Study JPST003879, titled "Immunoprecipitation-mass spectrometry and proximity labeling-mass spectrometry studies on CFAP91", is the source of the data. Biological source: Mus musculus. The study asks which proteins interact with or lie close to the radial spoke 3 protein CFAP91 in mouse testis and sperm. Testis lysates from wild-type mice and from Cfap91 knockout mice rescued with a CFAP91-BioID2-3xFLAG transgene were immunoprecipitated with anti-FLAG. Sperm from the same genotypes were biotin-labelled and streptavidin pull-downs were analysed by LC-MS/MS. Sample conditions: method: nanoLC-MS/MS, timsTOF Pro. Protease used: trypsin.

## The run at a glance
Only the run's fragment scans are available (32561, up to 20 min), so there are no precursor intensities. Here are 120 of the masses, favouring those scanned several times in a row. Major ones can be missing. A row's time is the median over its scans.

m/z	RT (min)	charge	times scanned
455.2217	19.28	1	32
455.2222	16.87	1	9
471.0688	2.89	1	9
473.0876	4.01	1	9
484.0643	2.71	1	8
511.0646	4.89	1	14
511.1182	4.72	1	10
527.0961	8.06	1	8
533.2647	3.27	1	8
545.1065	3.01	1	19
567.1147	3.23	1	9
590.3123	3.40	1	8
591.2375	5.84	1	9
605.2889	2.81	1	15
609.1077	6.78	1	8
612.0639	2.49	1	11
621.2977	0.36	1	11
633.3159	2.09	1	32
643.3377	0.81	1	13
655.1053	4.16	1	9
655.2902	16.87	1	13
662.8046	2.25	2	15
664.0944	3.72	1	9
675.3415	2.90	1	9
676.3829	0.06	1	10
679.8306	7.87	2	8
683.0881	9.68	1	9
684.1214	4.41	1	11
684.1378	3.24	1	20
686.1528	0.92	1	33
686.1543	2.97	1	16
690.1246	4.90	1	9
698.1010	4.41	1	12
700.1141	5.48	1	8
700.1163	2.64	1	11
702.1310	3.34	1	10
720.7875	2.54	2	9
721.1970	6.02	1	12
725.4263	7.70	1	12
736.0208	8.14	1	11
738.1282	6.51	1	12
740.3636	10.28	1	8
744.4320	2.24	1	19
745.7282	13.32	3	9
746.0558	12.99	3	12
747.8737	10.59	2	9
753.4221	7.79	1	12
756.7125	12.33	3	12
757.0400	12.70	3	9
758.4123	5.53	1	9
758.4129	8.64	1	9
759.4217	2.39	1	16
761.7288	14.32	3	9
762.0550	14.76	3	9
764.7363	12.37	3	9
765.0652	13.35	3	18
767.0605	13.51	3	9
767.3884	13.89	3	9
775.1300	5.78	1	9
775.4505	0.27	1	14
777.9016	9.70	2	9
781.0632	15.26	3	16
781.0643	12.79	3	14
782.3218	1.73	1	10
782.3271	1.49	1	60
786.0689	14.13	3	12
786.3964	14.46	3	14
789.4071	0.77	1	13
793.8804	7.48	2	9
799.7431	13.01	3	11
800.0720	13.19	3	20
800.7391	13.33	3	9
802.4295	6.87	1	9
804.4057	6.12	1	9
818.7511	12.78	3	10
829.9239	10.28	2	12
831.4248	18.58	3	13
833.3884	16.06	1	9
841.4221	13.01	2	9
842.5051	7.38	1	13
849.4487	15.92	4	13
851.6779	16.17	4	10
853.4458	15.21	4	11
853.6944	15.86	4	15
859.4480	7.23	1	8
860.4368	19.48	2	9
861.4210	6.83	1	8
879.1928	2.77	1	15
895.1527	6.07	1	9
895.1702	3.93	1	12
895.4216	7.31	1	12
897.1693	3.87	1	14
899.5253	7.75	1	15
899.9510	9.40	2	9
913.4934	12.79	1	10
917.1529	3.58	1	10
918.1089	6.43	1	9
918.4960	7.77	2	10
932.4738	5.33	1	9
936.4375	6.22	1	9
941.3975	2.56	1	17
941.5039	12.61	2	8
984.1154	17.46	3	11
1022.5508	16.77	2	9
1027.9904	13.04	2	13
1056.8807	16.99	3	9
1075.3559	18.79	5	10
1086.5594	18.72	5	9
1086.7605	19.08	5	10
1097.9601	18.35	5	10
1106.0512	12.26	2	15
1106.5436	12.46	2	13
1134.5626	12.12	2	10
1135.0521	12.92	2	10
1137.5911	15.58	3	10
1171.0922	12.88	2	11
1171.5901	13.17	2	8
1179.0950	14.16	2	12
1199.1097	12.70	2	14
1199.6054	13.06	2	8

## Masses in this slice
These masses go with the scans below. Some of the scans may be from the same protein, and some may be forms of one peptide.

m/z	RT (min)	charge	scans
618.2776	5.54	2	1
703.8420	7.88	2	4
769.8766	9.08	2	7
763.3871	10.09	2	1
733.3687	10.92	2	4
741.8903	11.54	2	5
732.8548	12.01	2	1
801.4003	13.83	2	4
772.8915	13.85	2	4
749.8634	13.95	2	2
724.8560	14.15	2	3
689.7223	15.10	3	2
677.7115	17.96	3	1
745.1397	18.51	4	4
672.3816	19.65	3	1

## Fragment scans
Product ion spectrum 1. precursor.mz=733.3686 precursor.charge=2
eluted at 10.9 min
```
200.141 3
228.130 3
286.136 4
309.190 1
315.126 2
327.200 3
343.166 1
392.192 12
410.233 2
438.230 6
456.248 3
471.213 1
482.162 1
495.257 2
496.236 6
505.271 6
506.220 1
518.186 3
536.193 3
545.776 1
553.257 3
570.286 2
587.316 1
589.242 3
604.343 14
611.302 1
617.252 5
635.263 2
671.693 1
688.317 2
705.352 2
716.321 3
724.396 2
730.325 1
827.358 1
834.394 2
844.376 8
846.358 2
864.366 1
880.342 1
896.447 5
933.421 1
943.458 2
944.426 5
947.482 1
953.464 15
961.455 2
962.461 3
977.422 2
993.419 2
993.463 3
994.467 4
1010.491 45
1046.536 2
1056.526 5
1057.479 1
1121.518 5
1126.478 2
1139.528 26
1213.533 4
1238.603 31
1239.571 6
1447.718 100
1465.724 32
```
Identified fragments: a2 (200.141) | b2 (228.130) | VEG internal (286.136) | b3-H2O (309.190) | b3 (327.200) | y3 (392.192) | b4-H2O (438.230) | b4 (456.248) | b5-H2O (495.257) | b5-NH3 (496.236) | y4 (505.271) | b6-NH3 (553.257) | b6 (570.286) | y5-NH3 (587.316) | y5 (604.343) | b7-NH3 (716.321) | b8-H2O (844.376) | y7 (896.447) | b9-NH3 (944.426) | y8 (953.464) | b9 (961.455) | y9-NH3 (993.463) | y9 (1010.491) | b10-H2O (1056.526) | y10-H2O (1121.518) | y10 (1139.528) | y11 (1238.603) | precursor (1465.724)
Potential peptides:
#1 QVVEGGYEVLNMK (0.99)
From: L-lactate dehydrogenase C chain (Ldhc, P00342)

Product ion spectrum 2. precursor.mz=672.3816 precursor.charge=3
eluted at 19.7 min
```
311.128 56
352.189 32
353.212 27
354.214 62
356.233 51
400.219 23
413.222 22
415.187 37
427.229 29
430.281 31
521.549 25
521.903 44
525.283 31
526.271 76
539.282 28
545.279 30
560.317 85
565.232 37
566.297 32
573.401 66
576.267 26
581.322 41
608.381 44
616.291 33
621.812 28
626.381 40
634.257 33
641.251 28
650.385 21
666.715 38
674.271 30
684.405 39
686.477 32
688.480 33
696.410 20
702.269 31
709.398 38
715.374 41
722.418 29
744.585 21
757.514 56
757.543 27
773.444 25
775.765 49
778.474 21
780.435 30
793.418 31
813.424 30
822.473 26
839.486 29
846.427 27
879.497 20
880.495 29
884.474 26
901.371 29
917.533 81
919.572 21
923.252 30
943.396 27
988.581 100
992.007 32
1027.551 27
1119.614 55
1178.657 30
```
Identified fragments: y10++ (560.317) | y5 (573.401) | b7-H2O (608.381) | b7 (626.381) | precursor-NH3+++ (666.715) | y6 (686.477) | y14-NH3++ (715.374) | b8-H2O (722.418) | y7 (757.514) | y16-NH3++ (793.418) | b9-NH3 (822.473) | b9 (839.486) | b10-NH3 (879.497) | y8 (917.533) | y9 (988.581) | b11 (1027.551) | y10 (1119.614)
Potential peptides:
#1 ITVVGVGNVGMAC(+57.02)AISILLK (0.90)
From: L-lactate dehydrogenase C chain (Ldhc, P00342)

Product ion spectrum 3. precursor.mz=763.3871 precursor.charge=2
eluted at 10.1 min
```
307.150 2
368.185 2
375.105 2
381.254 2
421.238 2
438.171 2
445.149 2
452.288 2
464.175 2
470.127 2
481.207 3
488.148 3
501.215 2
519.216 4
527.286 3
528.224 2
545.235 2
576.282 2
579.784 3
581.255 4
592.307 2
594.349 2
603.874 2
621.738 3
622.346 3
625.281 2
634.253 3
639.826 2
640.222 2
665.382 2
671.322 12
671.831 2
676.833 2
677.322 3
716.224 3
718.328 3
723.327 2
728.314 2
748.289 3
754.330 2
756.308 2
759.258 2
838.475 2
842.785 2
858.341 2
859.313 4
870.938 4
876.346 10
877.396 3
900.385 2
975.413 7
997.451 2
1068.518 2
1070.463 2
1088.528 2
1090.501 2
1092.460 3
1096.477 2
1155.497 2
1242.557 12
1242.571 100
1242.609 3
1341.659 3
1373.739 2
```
Identified fragments: b4 (381.254) | y4-H2O (501.215) | y4 (519.216) | y5 (634.253) | y12++ (671.322) | y6 (748.289) | y7-H2O (858.341) | y7-NH3 (859.313) | y7 (876.346) | y8 (975.413) | y11 (1242.571) | y12 (1341.659)
Potential peptides:
#1 AIVPGIVQNS(+27.99)PDC(+57.02)K (0.90)
From: L-lactate dehydrogenase C chain (Ldhc, P00342)

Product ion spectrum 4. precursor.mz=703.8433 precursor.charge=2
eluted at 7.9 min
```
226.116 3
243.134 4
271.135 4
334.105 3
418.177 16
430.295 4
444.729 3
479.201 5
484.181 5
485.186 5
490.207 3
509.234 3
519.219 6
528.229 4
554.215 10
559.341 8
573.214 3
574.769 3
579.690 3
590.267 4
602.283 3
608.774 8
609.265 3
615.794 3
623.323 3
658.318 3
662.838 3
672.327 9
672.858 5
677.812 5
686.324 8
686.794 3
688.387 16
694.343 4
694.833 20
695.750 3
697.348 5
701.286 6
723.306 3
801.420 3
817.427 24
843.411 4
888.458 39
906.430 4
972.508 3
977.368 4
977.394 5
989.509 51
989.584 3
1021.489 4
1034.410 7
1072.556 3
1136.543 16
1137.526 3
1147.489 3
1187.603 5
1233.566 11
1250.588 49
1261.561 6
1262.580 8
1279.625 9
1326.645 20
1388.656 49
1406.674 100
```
Identified fragments: b3 (418.177) | y4 (430.295) | y8++ (444.729) | b4 (519.219) | y5 (559.341) | b5 (590.267) | y6 (688.387) | precursor-H2O++ (694.833) | b6-H2O (701.286) | y7 (817.427) | y8 (888.458) | b8 (977.394) | y9 (989.509) | b9 (1034.410) | y10 (1136.543) | b10 (1147.489) | y11-NH3 (1233.566) | y11 (1250.588) | precursor (1406.674)
Potential peptides:
#1 (+57.02)-VNM(+15.99)TAEEEGLLK (0.80)
#2 none of these (0.20)
From: L-lactate dehydrogenase C chain (Ldhc, P00342), if the peptide is right

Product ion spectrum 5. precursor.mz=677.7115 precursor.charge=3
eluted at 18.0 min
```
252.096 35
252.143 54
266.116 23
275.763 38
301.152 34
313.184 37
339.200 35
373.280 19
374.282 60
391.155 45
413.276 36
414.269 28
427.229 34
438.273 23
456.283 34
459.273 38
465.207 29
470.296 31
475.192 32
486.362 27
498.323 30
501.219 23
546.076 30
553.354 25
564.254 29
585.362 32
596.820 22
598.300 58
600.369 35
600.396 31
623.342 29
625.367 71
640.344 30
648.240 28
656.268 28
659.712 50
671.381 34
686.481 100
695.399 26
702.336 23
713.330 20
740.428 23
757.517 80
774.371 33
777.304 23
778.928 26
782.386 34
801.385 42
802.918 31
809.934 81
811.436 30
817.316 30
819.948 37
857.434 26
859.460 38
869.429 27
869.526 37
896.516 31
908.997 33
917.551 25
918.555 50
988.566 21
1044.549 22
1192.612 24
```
Relative to scan 2, the neutral mass is about 15.99 Da heavier. Shared peaks include that scan's y6, y7 and y8.
Identified fragments: VGVG internal (313.184) | y3 (373.280) | b4 (413.276) | y8++ (459.273) | b5 (470.296) | y4 (486.362) | y11++ (596.820) | y6 (686.481) | b8 (740.428) | y7 (757.517) | y16++ (809.934) | y17++ (859.460) | b10 (896.516) | y18++ (908.997) | y8 (917.551)
Potential peptides:
#1 ITVVGVGNVGM(+15.99)AC(+57.02)AISILLK (0.99)
From: L-lactate dehydrogenase C chain (Ldhc, P00342)

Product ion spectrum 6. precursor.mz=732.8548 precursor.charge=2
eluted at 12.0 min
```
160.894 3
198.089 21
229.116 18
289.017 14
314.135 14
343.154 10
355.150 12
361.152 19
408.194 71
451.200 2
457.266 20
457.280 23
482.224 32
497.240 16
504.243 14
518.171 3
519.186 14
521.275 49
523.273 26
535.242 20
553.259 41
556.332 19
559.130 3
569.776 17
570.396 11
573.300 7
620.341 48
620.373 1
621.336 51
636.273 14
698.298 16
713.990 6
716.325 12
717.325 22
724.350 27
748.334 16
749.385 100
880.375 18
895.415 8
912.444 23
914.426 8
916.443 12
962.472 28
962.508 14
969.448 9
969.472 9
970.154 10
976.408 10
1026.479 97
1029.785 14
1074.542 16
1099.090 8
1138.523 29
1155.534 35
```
Identified fragments: VE internal (229.116) | y3 (408.194) | y4-CH4SO (457.280) | y4-NH3 (504.243) | y4 (521.275) | b6-H2O (535.242) | b6 (553.259) | y5 (620.341) | b7 (716.325) | precursor-NH3++ (724.350) | y6 (749.385) | y7-NH3 (895.415) | y7 (912.444) | y8 (969.472) | y9 (1026.479) | y10-NH3 (1138.523) | y10 (1155.534)
Potential peptides:
#1 (-17.03)-QVVEGGYEVLNM(+15.99)K (0.99)
From: L-lactate dehydrogenase C chain (Ldhc, P00342)

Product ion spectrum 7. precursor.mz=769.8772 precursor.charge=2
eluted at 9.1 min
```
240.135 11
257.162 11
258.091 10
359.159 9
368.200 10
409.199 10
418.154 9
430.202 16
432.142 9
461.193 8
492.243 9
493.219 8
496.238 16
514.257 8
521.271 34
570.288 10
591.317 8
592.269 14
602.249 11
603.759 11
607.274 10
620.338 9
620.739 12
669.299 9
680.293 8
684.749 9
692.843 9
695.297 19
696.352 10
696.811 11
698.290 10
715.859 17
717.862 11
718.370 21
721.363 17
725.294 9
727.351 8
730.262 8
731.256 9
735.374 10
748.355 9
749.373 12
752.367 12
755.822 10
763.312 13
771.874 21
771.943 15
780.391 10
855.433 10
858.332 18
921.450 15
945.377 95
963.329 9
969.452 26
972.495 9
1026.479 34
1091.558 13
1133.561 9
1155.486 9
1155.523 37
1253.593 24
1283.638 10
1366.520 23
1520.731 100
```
Against scan 6, the neutral mass is about 74.04 Da heavier. Recurring here: that scan's y4, y5, y6, y8, y9 and y10.
Identified fragments: a2 (257.162) | b4-NH3 (496.238) | y4 (521.271) | b5 (570.288) | y5 (620.338) | y6 (749.373) | y8 (969.452) | y9 (1026.479) | y10 (1155.523)
Potential peptides:
#1 (+57.02)-QVVEGGYEVLNM(+15.99)K (0.65)
#2 none of these (0.35)
From: L-lactate dehydrogenase C chain (Ldhc, P00342), if the peptide is right

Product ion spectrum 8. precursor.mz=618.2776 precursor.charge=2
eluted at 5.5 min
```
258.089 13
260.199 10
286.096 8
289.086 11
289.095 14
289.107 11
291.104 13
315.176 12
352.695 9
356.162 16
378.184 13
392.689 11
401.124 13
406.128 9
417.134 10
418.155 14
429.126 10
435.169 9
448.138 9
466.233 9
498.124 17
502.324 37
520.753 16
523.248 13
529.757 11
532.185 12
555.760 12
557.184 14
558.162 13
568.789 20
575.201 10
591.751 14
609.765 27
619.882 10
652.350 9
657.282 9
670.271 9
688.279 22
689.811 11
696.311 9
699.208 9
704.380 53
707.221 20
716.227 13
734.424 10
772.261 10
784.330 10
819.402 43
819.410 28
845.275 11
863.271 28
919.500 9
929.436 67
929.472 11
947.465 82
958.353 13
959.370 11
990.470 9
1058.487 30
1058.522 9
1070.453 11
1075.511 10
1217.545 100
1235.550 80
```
Identified fragments: y2 (260.199) | b2 (289.095) | y6++ (352.695) | y4 (502.324) | y9-NH3++ (529.757) | b4 (532.185) | precursor-NH3++ (609.765) | y6 (704.380) | b6-H2O (716.227) | y7 (819.410) | b7-H2O (845.275) | b7 (863.271) | y8-H2O (929.472) | y8 (947.465) | b8-H2O (958.353) | y9-NH3 (1058.487) | y9 (1075.511) | precursor (1235.550)
Potential peptides:
#1 C(+57.02)QQDSDELLK (0.99)
From: Ubiquitin-like modifier-activating enzyme 6 (Uba6, Q8C7R4)

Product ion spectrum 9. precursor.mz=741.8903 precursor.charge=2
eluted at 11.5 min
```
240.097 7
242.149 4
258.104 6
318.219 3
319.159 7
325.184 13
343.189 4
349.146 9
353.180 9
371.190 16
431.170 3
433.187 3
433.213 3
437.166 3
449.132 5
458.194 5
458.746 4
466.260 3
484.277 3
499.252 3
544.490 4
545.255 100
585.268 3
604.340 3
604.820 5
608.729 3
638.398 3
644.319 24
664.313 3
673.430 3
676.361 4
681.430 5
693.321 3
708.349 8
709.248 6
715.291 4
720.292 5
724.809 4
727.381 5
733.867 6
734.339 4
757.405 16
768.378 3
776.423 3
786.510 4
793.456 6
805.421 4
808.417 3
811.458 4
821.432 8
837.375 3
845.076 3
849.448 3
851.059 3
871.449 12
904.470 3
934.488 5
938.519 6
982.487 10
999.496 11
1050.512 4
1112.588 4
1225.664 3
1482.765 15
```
Identified fragments: b2-H2O (240.097) | QL internal (242.149) | b2 (258.104) | y2 (319.159) | a3 (343.189) | b3-H2O (353.180) | b3 (371.190) | y3-NH3 (431.170) | b4-H2O (466.260) | b4 (484.277) | y4 (545.255) | y10-H2O++ (604.340) | y10-NH3++ (604.820) | y5 (644.319) | b6-H2O (708.349) | y6 (757.405) | b7-H2O (821.432) | y7 (871.449) | b8 (938.519) | y8-NH3 (982.487) | y8 (999.496) | y9 (1112.588) | y10 (1225.664) | precursor (1482.765)
Potential peptides:
#1 EQLIQNLVPED(+57.02)K (0.65)
#2 none of these (0.35)
From: L-lactate dehydrogenase C chain (Ldhc, P00342), if the peptide is right

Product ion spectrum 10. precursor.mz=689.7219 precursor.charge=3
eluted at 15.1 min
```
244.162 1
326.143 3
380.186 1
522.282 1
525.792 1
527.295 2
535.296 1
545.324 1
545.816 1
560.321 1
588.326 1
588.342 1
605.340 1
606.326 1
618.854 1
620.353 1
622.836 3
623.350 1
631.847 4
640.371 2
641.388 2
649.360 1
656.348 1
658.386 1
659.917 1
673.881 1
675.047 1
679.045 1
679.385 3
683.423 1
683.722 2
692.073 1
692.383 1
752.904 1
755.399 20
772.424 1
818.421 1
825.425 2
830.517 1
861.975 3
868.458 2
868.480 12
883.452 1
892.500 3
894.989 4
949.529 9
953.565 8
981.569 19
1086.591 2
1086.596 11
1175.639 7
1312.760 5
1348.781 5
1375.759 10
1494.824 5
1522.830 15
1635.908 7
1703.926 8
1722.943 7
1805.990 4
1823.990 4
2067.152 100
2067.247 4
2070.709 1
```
Identified fragments: y2 (244.162) | b5 (527.295) | y5 (545.324) | b11++ (588.326) | b12-H2O++ (622.836) | b6-NH3 (623.350) | b12++ (631.847) | b6 (640.371) | b13-H2O++ (679.385) | precursor-H2O+++ (683.722) | y6 (692.383) | b14-H2O++ (752.904) | b7 (755.399) | b16++ (861.975) | b8 (868.480) | y8 (892.500) | y9 (949.529) | a9 (953.565) | b9 (981.569) | y10 (1086.596) | b11 (1175.639) | y12 (1312.760) | b13 (1375.759) | a14 (1494.824) | b14 (1522.830) | b15 (1635.908) | b16 (1722.943) | b17-H2O (1805.990) | b17 (1823.990) | precursor (2067.152)
Potential peptides:
#1 LRGEALDLLHGSLFLSTPK (0.99)
From: L-lactate dehydrogenase C chain (Ldhc, P00342)

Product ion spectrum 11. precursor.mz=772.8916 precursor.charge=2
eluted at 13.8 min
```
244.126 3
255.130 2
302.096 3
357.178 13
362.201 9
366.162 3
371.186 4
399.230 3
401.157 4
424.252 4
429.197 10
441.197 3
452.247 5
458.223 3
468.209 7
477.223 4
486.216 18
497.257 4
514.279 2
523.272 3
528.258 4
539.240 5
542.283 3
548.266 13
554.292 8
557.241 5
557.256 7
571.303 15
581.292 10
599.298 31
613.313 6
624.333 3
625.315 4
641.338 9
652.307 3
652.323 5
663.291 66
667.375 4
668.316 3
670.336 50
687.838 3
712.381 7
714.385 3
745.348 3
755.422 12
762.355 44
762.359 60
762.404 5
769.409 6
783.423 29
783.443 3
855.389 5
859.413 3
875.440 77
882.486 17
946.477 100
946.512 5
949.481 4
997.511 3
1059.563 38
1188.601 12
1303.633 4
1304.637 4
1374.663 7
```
Identified fragments: y2-NH3 (244.126) | DAD internal (302.096) | b4 (357.178) | y3 (362.201) | LADE internal (429.197) | a5 (458.223) | b5-H2O (468.209) | y4 (477.223) | b5 (486.216) | y5 (548.266) | a6 (571.303) | b6-H2O (581.292) | b6 (599.298) | y12++ (652.323) | y6 (663.291) | b7 (670.336) | y13++ (687.838) | a8 (755.422) | y7 (762.359) | b8 (783.423) | y8 (875.440) | b9 (882.486) | y9 (946.477) | b10 (997.511) | y10 (1059.563) | y11 (1188.601) | y12 (1303.633) | y12 isotope (1304.637) | y13 (1374.663)
Potential peptides:
#1 GLADELALVDADTNK (0.99)
From: L-lactate dehydrogenase C chain (Ldhc, P00342)

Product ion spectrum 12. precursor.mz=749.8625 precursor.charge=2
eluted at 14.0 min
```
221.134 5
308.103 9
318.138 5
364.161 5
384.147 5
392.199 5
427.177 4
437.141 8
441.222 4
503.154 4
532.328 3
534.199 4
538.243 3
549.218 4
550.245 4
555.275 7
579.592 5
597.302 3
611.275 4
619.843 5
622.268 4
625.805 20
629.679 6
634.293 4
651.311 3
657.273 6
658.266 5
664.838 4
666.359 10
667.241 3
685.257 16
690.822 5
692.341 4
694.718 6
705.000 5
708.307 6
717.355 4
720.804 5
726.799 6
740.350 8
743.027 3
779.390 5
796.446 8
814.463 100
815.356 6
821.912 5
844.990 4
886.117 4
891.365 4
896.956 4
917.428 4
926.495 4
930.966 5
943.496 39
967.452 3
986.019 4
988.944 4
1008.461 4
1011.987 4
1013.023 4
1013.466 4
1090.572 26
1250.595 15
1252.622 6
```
Identified fragments: FC(+57.02) internal (308.103) | C(+57.02)FEP internal (534.199) | PLESQ internal (555.275) | y10++ (625.805) | b5-H2O (667.241) | b5 (685.257) | y11-NH3++ (690.822) | y7-H2O (796.446) | y7 (814.463) | y8-NH3 (926.495) | y8 (943.496) | y9 (1090.572) | y10 (1250.595)
Potential peptides:
#1 TFC(+57.02)FEPLESQIK (0.90)
From: Ubiquitin-like modifier-activating enzyme 6 (Uba6, Q8C7R4)

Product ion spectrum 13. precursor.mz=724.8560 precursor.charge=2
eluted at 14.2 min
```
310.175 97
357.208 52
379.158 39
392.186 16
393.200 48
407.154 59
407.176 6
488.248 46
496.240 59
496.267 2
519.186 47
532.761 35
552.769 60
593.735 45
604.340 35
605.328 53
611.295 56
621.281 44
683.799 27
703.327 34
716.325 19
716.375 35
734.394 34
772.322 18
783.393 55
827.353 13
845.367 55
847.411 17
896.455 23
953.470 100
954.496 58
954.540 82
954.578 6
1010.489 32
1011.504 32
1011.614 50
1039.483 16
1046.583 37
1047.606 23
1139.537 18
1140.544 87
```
Relative to scan 6, the neutral mass is about 16.00 Da lighter. Recurring here: scan 6's b7. Moved by the same mass: that scan's y5 to 604.340, y7 to 896.455, y8 to 953.470, y9 to 1010.489, y10 to 1139.537.
Identified fragments: b3 (310.175) | EGGY internal (407.154) | y4-NH3 (488.248) | b5 (496.240) | y5 (604.340) | y11-NH3++ (611.295) | b7 (716.325) | b8-H2O (827.353) | b8 (845.367) | y7 (896.455) | y8 (953.470) | y9 (1010.489) | y10 (1139.537)
Potential peptides:
#1 (-17.03)-QVVEGGYEVLNMK (0.99)
From: L-lactate dehydrogenase C chain (Ldhc, P00342)

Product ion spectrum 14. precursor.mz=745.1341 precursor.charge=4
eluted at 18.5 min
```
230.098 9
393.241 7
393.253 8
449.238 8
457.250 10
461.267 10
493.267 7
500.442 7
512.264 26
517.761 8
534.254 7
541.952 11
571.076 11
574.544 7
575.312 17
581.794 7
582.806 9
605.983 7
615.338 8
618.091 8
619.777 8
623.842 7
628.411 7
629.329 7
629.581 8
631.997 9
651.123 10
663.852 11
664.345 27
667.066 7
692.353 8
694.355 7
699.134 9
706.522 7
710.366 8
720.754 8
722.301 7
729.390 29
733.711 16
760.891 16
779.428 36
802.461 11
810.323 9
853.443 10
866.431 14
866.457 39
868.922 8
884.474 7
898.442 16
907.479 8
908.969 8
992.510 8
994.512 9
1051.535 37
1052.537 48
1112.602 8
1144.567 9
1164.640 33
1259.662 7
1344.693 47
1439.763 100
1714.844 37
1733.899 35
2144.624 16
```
Identified fragments: y3 (393.253) | b5 (512.264) | y10-NH3++ (517.761) | y11++ (582.806) | y12-NH3++ (623.842) | b11++ (629.329) | b12-H2O++ (663.852) | b12-NH3++ (664.345) | b13++ (729.390) | b20+++ (733.711) | y14++ (760.891) | y7 (779.428) | y8 (866.457) | b8 (898.442) | b16++ (907.479) | y17-NH3++ (908.969) | b18++ (992.510) | y9 (994.512) | y10 (1051.535) | y10 isotope (1052.537) | b10 (1144.567) | y11 (1164.640) | b12 (1344.693) | b13-H2O (1439.763) | b15 (1714.844)
Potential peptides:
#1 GFHGIKEEVFLSIPC(+57.02)VLGQSGITDFVK (0.99)
From: L-lactate dehydrogenase C chain (Ldhc, P00342)

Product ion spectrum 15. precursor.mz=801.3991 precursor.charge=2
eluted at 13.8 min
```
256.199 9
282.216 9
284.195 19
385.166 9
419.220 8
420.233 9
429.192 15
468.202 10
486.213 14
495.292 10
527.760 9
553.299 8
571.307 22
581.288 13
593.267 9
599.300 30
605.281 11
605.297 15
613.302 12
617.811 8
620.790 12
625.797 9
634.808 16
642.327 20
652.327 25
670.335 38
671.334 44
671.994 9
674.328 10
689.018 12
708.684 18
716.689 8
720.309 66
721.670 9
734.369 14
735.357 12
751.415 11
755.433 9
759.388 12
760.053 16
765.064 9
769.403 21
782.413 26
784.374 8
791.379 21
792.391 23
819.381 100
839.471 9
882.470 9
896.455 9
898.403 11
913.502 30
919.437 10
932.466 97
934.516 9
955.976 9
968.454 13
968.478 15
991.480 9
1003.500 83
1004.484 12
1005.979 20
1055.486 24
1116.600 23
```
Identified fragments: ALV internal (284.195) | b5-H2O (468.202) | b5 (486.213) | a6 (571.307) | b6-H2O (581.288) | b6 (599.300) | y5 (605.297) | b7-H2O (652.327) | b7 (670.335) | y6 (720.309) | precursor-H2O++ (792.391) | y7 (819.381) | y8 (932.466) | y9 (1003.500) | y10 (1116.600)
Potential peptides:
#1 GLADELALVDAD(+57.02)TNK (0.20)
#2 GLADELALVDADTNK(+57.02) (0.10)
#3 none of these (0.70)
Too few site-determining ions to place the modification firmly.
From: L-lactate dehydrogenase C chain (Ldhc, P00342), if the peptide is right

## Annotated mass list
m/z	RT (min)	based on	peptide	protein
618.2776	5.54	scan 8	C(+57.02)QQDSDELLK	Uba6
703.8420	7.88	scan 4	(+57.02)-VNM(+15.99)TAEEEGLLK (uncertain)	Ldhc, if the peptide is right
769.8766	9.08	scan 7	(+57.02)-QVVEGGYEVLNM(+15.99)K (uncertain)	Ldhc, if the peptide is right
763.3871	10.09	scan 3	AIVPGIVQNS(+27.99)PDC(+57.02)K	Ldhc
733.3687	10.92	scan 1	QVVEGGYEVLNMK	Ldhc
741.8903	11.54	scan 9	EQLIQNLVPED(+57.02)K (uncertain)	Ldhc, if the peptide is right
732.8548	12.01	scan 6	(-17.03)-QVVEGGYEVLNM(+15.99)K	Ldhc
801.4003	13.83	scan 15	GLADELALVDAD(+57.02)TNK (only a guess)	Ldhc, if the peptide is right
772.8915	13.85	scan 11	GLADELALVDADTNK	Ldhc
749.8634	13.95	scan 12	TFC(+57.02)FEPLESQIK	Uba6
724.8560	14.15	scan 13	(-17.03)-QVVEGGYEVLNMK	Ldhc
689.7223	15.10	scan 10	LRGEALDLLHGSLFLSTPK	Ldhc
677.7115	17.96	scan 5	ITVVGVGNVGM(+15.99)AC(+57.02)AISILLK	Ldhc
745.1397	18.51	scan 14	GFHGIKEEVFLSIPC(+57.02)VLGQSGITDFVK	Ldhc
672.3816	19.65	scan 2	ITVVGVGNVGMAC(+57.02)AISILLK	Ldhc

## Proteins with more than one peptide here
- Scans 1, 2, 3, 5, 6, 10, 11, 13 and 14: 6 peptides of L-lactate dehydrogenase C chain (Ldhc, P00342). These scans cover residues 23-76, 119-132, 233-245 and 279-305 of its 332 residues. Scans 4, 7, 9 and 15 may belong here too.
- Scans 8 and 12: 2 peptides of Ubiquitin-like modifier-activating enzyme 6 (Uba6, Q8C7R4). These scans cover residues 296-307 and 347-356 of its 1053 residues.